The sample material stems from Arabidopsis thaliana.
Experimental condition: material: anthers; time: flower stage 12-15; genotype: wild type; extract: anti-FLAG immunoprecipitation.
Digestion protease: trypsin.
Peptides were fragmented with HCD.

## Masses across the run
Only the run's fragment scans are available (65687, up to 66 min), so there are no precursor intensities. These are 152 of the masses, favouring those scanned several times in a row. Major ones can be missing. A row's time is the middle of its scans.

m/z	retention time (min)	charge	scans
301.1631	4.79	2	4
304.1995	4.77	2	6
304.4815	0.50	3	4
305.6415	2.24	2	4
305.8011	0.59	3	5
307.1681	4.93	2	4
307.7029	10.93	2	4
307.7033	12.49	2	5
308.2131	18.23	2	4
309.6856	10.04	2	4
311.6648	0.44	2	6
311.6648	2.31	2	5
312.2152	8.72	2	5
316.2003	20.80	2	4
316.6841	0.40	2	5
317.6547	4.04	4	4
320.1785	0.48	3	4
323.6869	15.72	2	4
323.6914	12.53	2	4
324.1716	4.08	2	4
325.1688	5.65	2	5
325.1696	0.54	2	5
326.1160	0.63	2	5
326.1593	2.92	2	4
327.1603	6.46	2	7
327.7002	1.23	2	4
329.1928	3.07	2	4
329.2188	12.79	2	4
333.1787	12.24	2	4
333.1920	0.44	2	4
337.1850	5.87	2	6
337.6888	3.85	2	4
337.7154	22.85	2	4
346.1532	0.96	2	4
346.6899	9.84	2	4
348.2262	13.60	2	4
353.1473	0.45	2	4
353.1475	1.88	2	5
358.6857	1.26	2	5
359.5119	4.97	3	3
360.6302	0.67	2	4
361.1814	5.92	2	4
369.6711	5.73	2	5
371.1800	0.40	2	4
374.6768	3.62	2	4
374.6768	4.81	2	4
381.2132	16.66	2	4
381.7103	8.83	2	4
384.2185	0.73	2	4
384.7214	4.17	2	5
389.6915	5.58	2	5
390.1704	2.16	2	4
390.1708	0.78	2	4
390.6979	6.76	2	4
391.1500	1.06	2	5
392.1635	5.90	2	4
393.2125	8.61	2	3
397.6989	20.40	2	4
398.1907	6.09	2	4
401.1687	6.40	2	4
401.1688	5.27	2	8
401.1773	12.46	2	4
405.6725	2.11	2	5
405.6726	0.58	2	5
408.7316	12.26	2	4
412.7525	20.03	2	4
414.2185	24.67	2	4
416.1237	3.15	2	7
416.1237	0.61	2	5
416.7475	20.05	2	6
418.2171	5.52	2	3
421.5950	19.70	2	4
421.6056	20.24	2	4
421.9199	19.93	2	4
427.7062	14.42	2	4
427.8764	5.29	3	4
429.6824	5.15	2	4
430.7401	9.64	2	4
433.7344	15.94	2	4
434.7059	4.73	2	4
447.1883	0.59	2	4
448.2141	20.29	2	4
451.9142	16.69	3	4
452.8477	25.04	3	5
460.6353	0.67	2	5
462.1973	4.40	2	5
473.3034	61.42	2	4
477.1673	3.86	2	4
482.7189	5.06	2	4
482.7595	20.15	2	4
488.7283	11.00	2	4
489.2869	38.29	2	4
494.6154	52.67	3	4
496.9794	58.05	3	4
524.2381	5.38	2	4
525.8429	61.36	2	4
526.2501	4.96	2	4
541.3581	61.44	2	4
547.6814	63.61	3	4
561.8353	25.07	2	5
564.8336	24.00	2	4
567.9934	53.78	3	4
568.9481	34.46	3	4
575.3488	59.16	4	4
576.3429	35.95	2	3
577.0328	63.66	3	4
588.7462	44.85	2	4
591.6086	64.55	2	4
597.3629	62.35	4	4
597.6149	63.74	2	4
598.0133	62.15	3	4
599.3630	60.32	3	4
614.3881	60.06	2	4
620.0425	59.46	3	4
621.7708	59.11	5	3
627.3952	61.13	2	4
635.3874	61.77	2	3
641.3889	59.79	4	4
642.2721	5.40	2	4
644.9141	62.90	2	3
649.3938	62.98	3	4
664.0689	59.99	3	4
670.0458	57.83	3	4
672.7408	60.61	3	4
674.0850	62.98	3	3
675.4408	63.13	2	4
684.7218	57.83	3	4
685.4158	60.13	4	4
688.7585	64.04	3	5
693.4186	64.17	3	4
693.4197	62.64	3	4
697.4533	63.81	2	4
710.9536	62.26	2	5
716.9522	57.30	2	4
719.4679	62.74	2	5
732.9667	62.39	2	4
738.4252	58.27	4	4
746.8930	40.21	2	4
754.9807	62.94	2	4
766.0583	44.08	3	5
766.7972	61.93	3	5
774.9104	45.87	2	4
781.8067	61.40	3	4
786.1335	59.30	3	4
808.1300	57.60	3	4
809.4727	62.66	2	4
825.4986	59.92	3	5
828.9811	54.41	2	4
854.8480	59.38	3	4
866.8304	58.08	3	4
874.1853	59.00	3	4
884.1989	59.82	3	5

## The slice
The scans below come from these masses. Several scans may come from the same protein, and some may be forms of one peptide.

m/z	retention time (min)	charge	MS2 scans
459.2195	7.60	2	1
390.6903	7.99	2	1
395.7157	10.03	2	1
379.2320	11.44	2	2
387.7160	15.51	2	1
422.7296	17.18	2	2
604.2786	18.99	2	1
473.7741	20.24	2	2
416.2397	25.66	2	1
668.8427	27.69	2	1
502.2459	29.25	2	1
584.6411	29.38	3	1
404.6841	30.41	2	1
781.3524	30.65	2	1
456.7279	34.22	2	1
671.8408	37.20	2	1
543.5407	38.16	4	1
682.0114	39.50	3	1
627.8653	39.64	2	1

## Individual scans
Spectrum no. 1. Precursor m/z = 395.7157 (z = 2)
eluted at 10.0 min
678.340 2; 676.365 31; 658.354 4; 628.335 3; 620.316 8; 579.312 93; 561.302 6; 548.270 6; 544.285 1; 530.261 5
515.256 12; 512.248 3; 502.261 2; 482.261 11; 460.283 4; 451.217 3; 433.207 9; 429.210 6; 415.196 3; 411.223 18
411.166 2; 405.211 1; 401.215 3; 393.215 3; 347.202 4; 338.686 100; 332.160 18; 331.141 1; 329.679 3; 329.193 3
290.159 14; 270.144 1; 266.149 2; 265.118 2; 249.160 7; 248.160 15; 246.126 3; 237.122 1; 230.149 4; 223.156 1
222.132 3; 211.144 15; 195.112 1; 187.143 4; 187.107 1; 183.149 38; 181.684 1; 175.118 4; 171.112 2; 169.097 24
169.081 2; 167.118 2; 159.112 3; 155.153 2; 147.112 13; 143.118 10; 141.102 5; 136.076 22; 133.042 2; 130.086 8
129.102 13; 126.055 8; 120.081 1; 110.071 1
Call: AVC[Carbamidomethyl]IATR - high, 90%
Protein: Peroxisomal acyl-coenzyme A oxidase 1 (ACX1, O65202) (or a close relative)
Marked peaks: 175.118 -> y1, 347.202 -> y3, 460.283 -> y4, 620.316 -> y5, 171.112 -> b2, 331.141 -> b3, 515.256 -> b5, 329.193 -> y3-H2O, 222.132 -> y4-NH3^2, 143.118 -> a2, 133.042 -> imm(C(cam))

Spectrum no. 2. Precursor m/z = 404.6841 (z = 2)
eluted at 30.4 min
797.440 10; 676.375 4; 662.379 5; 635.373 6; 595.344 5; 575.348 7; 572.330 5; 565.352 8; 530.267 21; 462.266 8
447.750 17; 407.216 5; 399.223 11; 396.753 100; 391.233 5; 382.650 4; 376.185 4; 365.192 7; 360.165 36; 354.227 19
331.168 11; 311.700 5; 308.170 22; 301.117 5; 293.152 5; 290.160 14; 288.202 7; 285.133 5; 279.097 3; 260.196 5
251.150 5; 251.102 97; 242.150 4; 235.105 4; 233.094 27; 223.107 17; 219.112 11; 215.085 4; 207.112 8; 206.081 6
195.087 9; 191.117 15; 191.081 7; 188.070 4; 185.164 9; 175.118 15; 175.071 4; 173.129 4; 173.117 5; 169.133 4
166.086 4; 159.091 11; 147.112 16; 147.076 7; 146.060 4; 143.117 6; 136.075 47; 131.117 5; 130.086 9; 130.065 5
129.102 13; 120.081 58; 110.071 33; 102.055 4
Call: DYGIHGF - very low, 35%
Protein: Peroxisomal acyl-coenzyme A oxidase 1 (ACX1, O65202), if the peptide is right
Marked peaks: 166.086 -> y1, 223.107 -> y2, 360.165 -> y3, 530.267 -> y5, 279.097 -> b2, 251.102 -> a2, 308.170 -> int. GIH, 365.192 -> int. GIHG, 110.071 -> imm(H), 120.081 -> imm(F), 136.075 -> imm(Y)

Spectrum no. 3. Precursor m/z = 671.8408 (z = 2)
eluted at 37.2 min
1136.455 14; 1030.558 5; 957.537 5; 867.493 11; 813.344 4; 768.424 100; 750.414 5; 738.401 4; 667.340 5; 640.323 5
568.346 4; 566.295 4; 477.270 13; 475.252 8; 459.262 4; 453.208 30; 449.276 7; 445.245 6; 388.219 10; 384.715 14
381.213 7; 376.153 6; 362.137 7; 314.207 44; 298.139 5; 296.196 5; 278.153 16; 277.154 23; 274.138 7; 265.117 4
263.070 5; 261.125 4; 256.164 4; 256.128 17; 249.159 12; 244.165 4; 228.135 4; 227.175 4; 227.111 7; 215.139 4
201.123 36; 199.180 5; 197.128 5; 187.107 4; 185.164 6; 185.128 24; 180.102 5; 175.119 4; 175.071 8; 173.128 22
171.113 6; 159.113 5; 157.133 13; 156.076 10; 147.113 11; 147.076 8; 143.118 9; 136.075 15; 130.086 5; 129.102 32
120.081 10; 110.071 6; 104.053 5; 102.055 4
Call: LAASDFATLPEAH - moderate, 80%
Protein: Peroxisomal acyl-coenzyme A oxidase 1 (ACX1, O65202), if the peptide is right
Marked peaks: 156.076 -> y1, 227.111 -> y2, 453.208 -> y4, 566.295 -> y5, 667.340 -> y6, 185.128 -> b2, 256.164 -> b3, 157.133 -> a2, 102.055 -> imm(E), 110.071 -> imm(H), 120.081 -> imm(F)

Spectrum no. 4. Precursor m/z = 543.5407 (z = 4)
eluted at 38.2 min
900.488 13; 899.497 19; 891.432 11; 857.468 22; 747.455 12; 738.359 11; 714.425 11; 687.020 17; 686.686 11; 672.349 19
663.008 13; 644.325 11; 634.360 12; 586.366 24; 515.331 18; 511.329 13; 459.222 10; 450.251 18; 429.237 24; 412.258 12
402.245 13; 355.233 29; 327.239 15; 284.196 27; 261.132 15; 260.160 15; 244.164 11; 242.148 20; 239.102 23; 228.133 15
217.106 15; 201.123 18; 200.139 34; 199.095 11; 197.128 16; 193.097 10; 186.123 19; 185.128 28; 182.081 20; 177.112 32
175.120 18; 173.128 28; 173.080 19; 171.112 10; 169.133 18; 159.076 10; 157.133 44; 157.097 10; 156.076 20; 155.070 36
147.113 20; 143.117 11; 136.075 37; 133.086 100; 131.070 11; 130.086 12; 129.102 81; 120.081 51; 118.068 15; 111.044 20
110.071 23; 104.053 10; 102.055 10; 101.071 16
Call: IASDAELKPLGHFAESSLASK - very low, 35%
Protein: 2-oxoglutarate (2OG) and Fe(II)-dependent oxygenase superfamily protein (C24_LOCUS24868, A0A5S9YC64), if the peptide is right
Marked peaks: 147.113 -> y1, 672.349 -> y13^2, 857.468 -> y16^2, 663.008 -> y19^3, 686.686 -> y20^3, 185.128 -> b2, 129.102 -> y1-H2O, 130.086 -> y1-NH3, 201.123 -> y4-NH3^2, 157.133 -> a2, 244.164 -> a3, 102.055 -> imm(E), 110.071 -> imm(H), 120.081 -> imm(F), 687.020 -> y20^3 isotope

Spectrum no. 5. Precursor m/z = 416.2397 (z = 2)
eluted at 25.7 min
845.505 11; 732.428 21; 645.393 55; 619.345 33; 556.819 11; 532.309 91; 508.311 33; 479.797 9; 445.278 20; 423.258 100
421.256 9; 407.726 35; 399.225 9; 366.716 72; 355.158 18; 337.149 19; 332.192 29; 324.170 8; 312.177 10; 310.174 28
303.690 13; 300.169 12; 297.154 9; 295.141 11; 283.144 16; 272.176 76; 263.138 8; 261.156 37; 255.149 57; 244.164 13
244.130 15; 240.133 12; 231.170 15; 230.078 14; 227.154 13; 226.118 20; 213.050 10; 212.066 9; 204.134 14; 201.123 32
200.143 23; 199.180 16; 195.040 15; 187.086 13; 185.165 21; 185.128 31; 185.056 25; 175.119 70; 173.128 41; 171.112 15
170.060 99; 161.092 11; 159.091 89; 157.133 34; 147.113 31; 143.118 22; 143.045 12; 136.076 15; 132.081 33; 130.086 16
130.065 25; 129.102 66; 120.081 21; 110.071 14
Call: WLSLANK - very high, 99%
Protein: Peroxisomal acyl-coenzyme A oxidase 1 (ACX1, O65202)
Marked peaks: 147.113 -> y1, 261.156 -> y2, 332.192 -> y3, 445.278 -> y4, 532.309 -> y5, 645.393 -> y6, 300.169 -> b2, 129.102 -> y1-H2O, 130.086 -> y1-NH3, 244.130 -> y2-NH3, 272.176 -> a2, 407.726 -> prec-NH3^2, 159.091 -> imm(W)

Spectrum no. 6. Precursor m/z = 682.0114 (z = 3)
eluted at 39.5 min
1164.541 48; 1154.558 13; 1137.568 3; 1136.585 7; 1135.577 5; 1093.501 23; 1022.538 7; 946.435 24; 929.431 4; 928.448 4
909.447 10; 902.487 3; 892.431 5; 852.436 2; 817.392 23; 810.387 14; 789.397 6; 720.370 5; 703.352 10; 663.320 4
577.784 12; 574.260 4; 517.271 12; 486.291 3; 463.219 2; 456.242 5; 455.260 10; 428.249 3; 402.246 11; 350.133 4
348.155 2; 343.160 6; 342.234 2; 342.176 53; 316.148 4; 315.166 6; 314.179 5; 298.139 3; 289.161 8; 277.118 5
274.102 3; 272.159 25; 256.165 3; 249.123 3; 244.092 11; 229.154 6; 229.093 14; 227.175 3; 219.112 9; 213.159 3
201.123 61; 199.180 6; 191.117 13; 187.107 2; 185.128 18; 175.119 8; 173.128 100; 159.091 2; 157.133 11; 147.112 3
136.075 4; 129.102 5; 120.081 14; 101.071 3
Call: LAASDFATLPEAHAC[Carbamidomethyl]TAGLK - high, 90%
Protein: Peroxisomal acyl-coenzyme A oxidase 1 (ACX1, O65202)
Marked peaks: 147.112 -> y1, 720.370 -> y7, 1154.558 -> y11, 577.784 -> y11^2, 185.128 -> b2, 256.165 -> b3, 129.102 -> y1-H2O, 157.133 -> a2, 120.081 -> imm(F)

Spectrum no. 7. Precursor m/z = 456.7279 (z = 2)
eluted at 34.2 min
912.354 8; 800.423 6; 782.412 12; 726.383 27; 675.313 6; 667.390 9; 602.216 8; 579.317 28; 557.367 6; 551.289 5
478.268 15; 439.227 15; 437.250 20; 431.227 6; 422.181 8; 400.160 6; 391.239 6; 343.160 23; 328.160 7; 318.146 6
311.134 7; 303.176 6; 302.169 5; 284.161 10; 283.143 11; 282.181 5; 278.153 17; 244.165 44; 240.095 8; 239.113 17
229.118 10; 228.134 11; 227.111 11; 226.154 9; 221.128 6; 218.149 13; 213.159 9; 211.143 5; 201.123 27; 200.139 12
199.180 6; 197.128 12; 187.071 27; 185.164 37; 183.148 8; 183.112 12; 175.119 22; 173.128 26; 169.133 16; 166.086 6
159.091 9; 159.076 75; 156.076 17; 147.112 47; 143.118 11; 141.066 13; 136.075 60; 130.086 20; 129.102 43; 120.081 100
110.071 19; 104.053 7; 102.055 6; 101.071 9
Call: DAFTSLMK - very high, 99%
Protein: 2-oxoglutarate (2OG) and Fe(II)-dependent oxygenase superfamily protein (C24_LOCUS24868, A0A5S9YC64)
Marked peaks: 147.112 -> y1, 278.153 -> y2, 391.239 -> y3, 478.268 -> y4, 579.317 -> y5, 726.383 -> y6, 187.071 -> b2, 129.102 -> y1-H2O, 130.086 -> y1-NH3, 159.076 -> a2, 284.161 -> int. TSL-H2O, 302.169 -> int. TSL, 104.053 -> imm(M), 120.081 -> imm(F)

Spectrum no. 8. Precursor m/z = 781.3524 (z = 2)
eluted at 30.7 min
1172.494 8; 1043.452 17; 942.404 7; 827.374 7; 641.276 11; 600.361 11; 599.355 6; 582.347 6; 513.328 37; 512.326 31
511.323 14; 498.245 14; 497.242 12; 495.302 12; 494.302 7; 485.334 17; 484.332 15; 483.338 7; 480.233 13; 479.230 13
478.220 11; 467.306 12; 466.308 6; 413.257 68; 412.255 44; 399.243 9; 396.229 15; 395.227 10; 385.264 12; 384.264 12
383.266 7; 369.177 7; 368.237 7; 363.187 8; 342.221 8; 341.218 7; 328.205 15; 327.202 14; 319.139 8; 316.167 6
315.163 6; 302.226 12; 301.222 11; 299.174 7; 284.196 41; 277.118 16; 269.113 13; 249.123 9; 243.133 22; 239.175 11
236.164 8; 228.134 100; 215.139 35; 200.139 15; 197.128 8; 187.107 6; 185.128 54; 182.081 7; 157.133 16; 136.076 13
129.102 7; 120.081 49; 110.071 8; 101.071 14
Call: ELFETDSVYDSEK - very high, 99%
Protein: Chaperonin 60 subunit alpha 1, chloroplastic (CPN60A1, P21238)
Marked peaks: 363.187 -> y3, 641.276 -> y5, 827.374 -> y7, 942.404 -> y8, 1043.452 -> y9, 1172.494 -> y10, 243.133 -> b2, 129.102 -> y1-H2O, 215.139 -> a2, 120.081 -> imm(F), 136.076 -> imm(Y)

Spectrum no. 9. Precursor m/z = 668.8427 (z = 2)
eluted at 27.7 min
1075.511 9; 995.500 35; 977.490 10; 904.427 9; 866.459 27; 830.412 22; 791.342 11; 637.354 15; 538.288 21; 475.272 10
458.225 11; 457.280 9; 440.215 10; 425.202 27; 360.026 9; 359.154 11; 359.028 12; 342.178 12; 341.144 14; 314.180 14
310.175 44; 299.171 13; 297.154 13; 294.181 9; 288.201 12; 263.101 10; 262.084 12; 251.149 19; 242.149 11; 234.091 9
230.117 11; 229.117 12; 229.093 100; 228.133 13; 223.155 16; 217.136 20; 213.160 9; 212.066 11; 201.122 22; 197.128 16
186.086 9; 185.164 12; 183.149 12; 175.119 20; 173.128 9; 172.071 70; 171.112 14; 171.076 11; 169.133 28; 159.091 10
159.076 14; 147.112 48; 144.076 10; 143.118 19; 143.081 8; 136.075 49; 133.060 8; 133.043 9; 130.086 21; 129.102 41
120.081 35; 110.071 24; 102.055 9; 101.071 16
Call: NGGIETQVIDYK - very high, 99%
Protein: Peroxisomal acyl-coenzyme A oxidase 1 (ACX1, O65202)
Marked peaks: 147.112 -> y1, 310.175 -> y2, 425.202 -> y3, 538.288 -> y4, 637.354 -> y5, 866.459 -> y7, 995.500 -> y8, 172.071 -> b2, 229.093 -> b3, 342.178 -> b4, 129.102 -> y1-H2O, 130.086 -> y1-NH3, 977.490 -> y8-H2O, 212.066 -> b3-NH3, 144.076 -> a2, 314.180 -> a4, 143.118 -> int. GI-CO, 171.112 -> int. GI, 185.164 -> int. VI-CO, 201.122 -> int. ID-CO, 213.160 -> int. VI, 228.133 -> int. QV, 229.117 -> int. ID, 341.144 -> int. ETQ-H2O, 359.154 -> int. ETQ, 458.225 -> int. ETQV, 101.071 -> imm(Q), 102.055 -> imm(E), 136.075 -> imm(Y)

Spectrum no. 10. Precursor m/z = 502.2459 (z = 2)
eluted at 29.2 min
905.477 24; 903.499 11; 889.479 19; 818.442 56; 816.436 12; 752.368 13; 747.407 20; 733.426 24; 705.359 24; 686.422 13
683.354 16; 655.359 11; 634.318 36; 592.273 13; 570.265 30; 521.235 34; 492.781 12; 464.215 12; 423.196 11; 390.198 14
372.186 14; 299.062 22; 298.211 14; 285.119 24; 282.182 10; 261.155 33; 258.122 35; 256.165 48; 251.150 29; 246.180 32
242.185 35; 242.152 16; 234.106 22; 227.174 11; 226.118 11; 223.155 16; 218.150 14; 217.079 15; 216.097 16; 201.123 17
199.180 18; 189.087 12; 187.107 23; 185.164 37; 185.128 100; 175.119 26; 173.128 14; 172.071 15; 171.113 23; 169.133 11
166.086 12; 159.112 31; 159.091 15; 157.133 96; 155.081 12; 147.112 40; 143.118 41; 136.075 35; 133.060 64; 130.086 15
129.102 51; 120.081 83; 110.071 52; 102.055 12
Call: HLGDFLSTN - very high, 99%
Protein: Peroxisomal acyl-coenzyme A oxidase 1 (ACX1, O65202) (or a close relative)
Marked peaks: 133.060 -> y1, 234.106 -> y2, 251.150 -> b2, 423.196 -> b4, 570.265 -> b5, 683.354 -> b6, 216.097 -> y2-H2O, 217.079 -> y2-NH3, 752.368 -> b7-H2O, 223.155 -> a2, 110.071 -> imm(H), 120.081 -> imm(F)

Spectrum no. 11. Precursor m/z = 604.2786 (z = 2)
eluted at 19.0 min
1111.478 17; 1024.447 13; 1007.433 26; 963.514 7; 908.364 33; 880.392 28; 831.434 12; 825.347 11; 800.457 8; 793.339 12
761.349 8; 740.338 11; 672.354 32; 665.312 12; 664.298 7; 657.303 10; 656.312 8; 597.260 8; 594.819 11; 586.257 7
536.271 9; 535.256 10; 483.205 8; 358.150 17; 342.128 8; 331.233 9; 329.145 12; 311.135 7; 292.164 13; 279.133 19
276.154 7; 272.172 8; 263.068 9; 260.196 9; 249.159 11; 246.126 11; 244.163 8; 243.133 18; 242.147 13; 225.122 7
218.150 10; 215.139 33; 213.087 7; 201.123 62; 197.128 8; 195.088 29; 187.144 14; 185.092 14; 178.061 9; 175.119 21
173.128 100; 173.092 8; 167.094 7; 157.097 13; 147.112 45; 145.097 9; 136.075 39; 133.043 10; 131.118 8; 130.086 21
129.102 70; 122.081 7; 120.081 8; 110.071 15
Call: SLVDEEMQEK - very high, 99%
Protein: 2-oxoglutarate (2OG) and Fe(II)-dependent oxygenase superfamily protein (C24_LOCUS24868, A0A5S9YC64)
Marked peaks: 147.112 -> y1, 276.154 -> y2, 535.256 -> y4, 664.298 -> y5, 793.339 -> y6, 908.364 -> y7, 1007.433 -> y8, 201.123 -> b2, 129.102 -> y1-H2O, 130.086 -> y1-NH3, 173.128 -> a2

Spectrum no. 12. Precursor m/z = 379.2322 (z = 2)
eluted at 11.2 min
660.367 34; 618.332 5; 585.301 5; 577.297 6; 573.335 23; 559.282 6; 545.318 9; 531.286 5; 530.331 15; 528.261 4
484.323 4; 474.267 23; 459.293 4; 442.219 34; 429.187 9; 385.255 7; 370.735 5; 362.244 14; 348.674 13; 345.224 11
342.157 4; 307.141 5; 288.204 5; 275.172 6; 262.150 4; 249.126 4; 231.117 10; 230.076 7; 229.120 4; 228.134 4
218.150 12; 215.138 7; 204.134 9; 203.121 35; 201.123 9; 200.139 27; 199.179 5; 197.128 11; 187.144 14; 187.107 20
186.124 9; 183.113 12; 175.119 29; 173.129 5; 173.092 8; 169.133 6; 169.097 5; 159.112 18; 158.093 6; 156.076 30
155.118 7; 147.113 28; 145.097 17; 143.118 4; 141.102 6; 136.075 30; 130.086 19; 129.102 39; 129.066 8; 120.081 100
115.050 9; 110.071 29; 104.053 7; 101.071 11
Call: NIAQLAK - low, 40%; alternatively NIALQAK - very low, 20%
Marked peaks (best match): 147.113 -> y1, 218.150 -> y2, 459.293 -> y4, 530.331 -> y5, 228.134 -> b2, 129.102 -> y1-H2O, 130.086 -> y1-NH3, 201.123 -> y2-NH3, 200.139 -> a2, 101.071 -> imm(Q)

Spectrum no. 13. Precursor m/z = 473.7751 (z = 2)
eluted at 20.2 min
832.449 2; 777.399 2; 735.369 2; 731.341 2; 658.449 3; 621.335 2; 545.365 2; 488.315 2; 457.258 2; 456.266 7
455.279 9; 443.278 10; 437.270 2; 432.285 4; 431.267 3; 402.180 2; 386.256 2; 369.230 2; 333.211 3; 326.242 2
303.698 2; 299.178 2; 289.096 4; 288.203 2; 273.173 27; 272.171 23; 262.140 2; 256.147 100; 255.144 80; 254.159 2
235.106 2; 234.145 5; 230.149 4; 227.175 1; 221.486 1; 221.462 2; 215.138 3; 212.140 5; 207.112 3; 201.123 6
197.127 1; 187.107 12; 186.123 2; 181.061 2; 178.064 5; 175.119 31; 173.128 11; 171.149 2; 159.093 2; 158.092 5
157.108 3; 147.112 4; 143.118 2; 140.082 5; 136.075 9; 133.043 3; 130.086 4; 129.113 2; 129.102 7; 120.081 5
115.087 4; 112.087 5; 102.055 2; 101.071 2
Call: C[Carbamidomethyl]QLIVVSK - high, 90%
Protein: Peroxisomal acyl-coenzyme A oxidase 1 (ACX1, O65202) (or a close relative)
Marked peaks: 147.112 -> y1, 234.145 -> y2, 333.211 -> y3, 432.285 -> y4, 545.365 -> y5, 658.449 -> y6, 289.096 -> b2, 402.180 -> b3, 129.102 -> y1-H2O, 130.086 -> y1-NH3, 133.043 -> a1, 101.071 -> imm(Q)

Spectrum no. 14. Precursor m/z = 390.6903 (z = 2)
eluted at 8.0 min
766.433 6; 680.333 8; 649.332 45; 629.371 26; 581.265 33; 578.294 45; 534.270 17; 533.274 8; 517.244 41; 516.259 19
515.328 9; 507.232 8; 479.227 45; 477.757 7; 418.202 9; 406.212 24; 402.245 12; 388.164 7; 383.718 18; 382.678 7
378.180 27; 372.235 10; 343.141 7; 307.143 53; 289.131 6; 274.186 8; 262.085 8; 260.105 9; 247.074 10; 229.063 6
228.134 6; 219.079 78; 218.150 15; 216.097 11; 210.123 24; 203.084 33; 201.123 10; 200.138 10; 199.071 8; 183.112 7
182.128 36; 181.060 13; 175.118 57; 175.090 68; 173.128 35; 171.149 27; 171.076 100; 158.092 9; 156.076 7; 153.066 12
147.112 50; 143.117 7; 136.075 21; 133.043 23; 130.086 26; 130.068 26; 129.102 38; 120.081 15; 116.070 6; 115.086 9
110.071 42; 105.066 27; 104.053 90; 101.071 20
Call: MAVTC[Carbamidomethyl]AK - very high, 99%
Protein: Peroxisomal acyl-coenzyme A oxidase 1 (ACX1, O65202)
Marked peaks: 147.112 -> y1, 218.150 -> y2, 378.180 -> y3, 479.227 -> y4, 578.294 -> y5, 649.332 -> y6, 203.084 -> b2, 129.102 -> y1-H2O, 130.086 -> y1-NH3, 200.138 -> y2-H2O, 201.123 -> y2-NH3, 175.090 -> a2, 104.053 -> imm(M), 133.043 -> imm(C(cam))
Likely co-fragmented peptide: SQSTHNIQVR, 3+, precursor 390.54. Ions: 175.118 -> y1, 216.097 -> b2, 274.186 -> y2, 402.245 -> y3, 515.328 -> y4, 629.371 -> y5, 766.433 -> y6

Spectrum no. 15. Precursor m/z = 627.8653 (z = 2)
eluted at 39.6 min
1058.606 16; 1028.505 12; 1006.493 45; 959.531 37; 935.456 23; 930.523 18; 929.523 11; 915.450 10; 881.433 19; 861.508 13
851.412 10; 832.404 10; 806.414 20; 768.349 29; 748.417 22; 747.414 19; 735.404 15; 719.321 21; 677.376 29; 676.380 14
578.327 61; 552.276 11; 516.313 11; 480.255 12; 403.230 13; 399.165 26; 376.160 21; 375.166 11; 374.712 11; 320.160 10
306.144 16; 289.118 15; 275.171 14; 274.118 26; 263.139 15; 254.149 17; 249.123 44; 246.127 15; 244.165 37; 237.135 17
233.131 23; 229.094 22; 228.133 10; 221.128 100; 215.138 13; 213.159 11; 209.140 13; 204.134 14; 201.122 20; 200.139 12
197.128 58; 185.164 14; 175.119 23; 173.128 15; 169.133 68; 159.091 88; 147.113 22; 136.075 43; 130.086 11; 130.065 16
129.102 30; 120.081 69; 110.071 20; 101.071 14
Call: VPVGC[Carbamidomethyl]LLIQAGK - very high, 99%
Protein: 2-oxoglutarate (2OG) and Fe(II)-dependent oxygenase superfamily protein (C24_LOCUS24868, A0A5S9YC64)
Marked peaks: 147.113 -> y1, 204.134 -> y2, 275.171 -> y3, 403.230 -> y4, 516.313 -> y5, 959.531 -> y9, 1058.606 -> y10, 578.327 -> y11^2, 197.128 -> b2, 129.102 -> y1-H2O, 130.086 -> y1-NH3, 169.133 -> a2, 254.149 -> int. PVG, 101.071 -> imm(Q)

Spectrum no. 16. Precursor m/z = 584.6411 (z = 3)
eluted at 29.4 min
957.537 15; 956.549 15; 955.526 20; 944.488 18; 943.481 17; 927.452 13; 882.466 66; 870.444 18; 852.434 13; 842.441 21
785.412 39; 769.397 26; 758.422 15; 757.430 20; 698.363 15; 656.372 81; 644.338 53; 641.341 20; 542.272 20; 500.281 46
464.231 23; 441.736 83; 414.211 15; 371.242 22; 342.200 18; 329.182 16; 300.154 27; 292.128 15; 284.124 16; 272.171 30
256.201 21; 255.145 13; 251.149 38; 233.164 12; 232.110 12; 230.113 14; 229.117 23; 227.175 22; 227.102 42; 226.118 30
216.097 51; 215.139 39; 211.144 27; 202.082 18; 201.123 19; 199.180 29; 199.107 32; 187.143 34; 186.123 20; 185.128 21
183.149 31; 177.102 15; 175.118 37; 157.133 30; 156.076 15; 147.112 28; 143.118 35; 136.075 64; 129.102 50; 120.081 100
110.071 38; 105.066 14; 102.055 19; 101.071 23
Call: LHYQVGATPEGVEVPR - very high, 99%
Protein: 2-oxoglutarate (2OG) and Fe(II)-dependent oxygenase superfamily protein (C24_LOCUS24868, A0A5S9YC64)
Marked peaks: 175.118 -> y1, 272.171 -> y2, 371.242 -> y3, 186.123 -> y3^2, 500.281 -> y4, 656.372 -> y6, 785.412 -> y7, 882.466 -> y8, 441.736 -> y8^2, 251.149 -> b2, 414.211 -> b3, 542.272 -> b4, 641.341 -> b5, 698.363 -> b6, 769.397 -> b7, 870.444 -> b8, 255.145 -> y2-NH3, 852.434 -> b8-H2O, 230.113 -> int. GAT, 284.124 -> int. PEG, 329.182 -> int. VGAT, 101.071 -> imm(Q), 102.055 -> imm(E), 110.071 -> imm(H), 136.075 -> imm(Y)

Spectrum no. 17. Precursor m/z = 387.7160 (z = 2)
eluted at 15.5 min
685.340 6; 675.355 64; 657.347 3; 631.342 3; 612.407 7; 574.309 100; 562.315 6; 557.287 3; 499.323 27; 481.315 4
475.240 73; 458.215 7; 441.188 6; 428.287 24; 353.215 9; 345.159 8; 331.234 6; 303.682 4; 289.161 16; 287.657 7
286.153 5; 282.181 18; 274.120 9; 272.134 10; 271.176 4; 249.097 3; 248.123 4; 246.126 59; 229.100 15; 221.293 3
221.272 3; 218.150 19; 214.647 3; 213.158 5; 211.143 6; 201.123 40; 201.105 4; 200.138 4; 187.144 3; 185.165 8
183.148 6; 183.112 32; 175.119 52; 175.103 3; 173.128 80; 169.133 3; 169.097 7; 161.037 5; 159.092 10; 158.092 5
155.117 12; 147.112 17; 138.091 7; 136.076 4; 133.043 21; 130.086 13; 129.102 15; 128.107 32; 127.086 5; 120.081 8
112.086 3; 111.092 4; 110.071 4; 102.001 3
Call: no reliable match

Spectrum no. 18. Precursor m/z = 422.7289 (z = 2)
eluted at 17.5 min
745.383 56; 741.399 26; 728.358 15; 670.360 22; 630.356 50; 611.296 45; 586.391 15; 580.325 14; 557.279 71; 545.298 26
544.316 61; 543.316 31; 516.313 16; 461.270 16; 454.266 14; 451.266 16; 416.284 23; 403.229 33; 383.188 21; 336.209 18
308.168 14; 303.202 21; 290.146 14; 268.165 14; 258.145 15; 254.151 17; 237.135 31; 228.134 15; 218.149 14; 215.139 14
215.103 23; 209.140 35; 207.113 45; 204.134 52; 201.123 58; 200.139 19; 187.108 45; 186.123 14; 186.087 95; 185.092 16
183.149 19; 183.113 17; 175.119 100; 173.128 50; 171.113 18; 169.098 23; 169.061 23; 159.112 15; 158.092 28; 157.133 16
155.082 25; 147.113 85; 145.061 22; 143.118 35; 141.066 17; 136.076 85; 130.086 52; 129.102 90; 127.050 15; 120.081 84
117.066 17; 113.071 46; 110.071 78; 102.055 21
Call: VDNLLDR - high, 95%
Protein: Histidine biosynthesis bifunctional protein hisIE, chloroplastic (HISN2, O82768) (or a close relative)
Marked peaks: 175.119 -> y1, 290.146 -> y2, 403.229 -> y3, 516.313 -> y4, 630.356 -> y5, 745.383 -> y6, 215.103 -> b2, 158.092 -> y1-NH3, 728.358 -> y6-NH3, 187.108 -> a2

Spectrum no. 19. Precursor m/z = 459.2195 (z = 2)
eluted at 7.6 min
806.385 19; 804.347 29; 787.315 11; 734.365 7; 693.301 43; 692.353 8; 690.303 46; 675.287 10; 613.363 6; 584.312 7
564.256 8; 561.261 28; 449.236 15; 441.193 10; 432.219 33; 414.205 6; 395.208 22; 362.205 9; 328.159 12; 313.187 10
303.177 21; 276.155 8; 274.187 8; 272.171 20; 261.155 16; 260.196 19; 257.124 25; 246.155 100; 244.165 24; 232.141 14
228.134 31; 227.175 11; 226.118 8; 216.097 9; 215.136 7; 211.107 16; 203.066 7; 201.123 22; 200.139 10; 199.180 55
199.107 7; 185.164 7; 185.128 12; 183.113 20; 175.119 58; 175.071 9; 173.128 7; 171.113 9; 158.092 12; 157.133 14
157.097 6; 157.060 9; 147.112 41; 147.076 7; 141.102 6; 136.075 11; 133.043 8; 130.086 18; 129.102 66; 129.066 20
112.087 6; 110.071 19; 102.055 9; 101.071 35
Call: LNEEEAGR - very high, 99%
Protein: Peroxisomal acyl-coenzyme A oxidase 1 (ACX1, O65202)
Marked peaks: 175.119 -> y1, 232.141 -> y2, 303.177 -> y3, 432.219 -> y4, 561.261 -> y5, 690.303 -> y6, 804.347 -> y7, 228.134 -> b2, 158.092 -> y1-NH3, 414.205 -> y4-H2O, 787.315 -> y7-NH3, 211.107 -> b2-NH3, 200.139 -> a2, 102.055 -> imm(E), 112.087 -> imm(R-NH3)

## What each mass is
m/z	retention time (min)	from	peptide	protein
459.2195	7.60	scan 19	LNEEEAGR	ACX1
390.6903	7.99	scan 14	MAVTC[Carbamidomethyl]AK	ACX1
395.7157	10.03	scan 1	AVC[Carbamidomethyl]IATR	ACX1 (or a close relative)
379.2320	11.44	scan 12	NIAQLAK (only a guess)	-
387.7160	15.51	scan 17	unassigned	-
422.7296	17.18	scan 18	VDNLLDR	HISN2 (or a close relative)
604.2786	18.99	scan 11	SLVDEEMQEK	2-oxoglutarate (2OG) and Fe(II)-dependent oxygenase superfamily protein (A0A5S9YC64)
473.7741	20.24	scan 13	C[Carbamidomethyl]QLIVVSK	ACX1 (or a close relative)
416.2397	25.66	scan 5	WLSLANK	ACX1
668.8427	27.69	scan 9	NGGIETQVIDYK	ACX1
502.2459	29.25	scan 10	HLGDFLSTN	ACX1 (or a close relative)
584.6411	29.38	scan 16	LHYQVGATPEGVEVPR	2-oxoglutarate (2OG) and Fe(II)-dependent oxygenase superfamily protein (A0A5S9YC64)
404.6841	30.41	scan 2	DYGIHGF (only a guess)	ACX1, if the peptide is right
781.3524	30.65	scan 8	ELFETDSVYDSEK	CPN60A1
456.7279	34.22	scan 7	DAFTSLMK	2-oxoglutarate (2OG) and Fe(II)-dependent oxygenase superfamily protein (A0A5S9YC64)
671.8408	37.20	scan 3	LAASDFATLPEAH (uncertain)	ACX1, if the peptide is right
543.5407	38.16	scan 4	IASDAELKPLGHFAESSLASK (only a guess)	2-oxoglutarate (2OG) and Fe(II)-dependent oxygenase superfamily protein (A0A5S9YC64), if the peptide is right
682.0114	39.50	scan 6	LAASDFATLPEAHAC[Carbamidomethyl]TAGLK	ACX1
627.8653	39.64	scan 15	VPVGC[Carbamidomethyl]LLIQAGK	2-oxoglutarate (2OG) and Fe(II)-dependent oxygenase superfamily protein (A0A5S9YC64)

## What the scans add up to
- Scans 1, 5, 6, 9, 10, 13, 14 and 19: 8 peptides of Peroxisomal acyl-coenzyme A oxidase 1 (ACX1, O65202). These scans cover residues 81-88, 122-128, 299-305, 317-328, 362-381, 494-500, 527-534 and 567-575 of its 664 residues. 3 of the peptides could also come from a close relative. Scans 2 and 3 may belong here too.
- Scans 7, 11, 15 and 16: 4 peptides of 2-oxoglutarate (2OG) and Fe(II)-dependent oxygenase superfamily protein (C24_LOCUS24868, A0A5S9YC64). These scans cover residues 78-103, 185-192 and 250-261 of its 355 residues. Scan 4 may belong here too.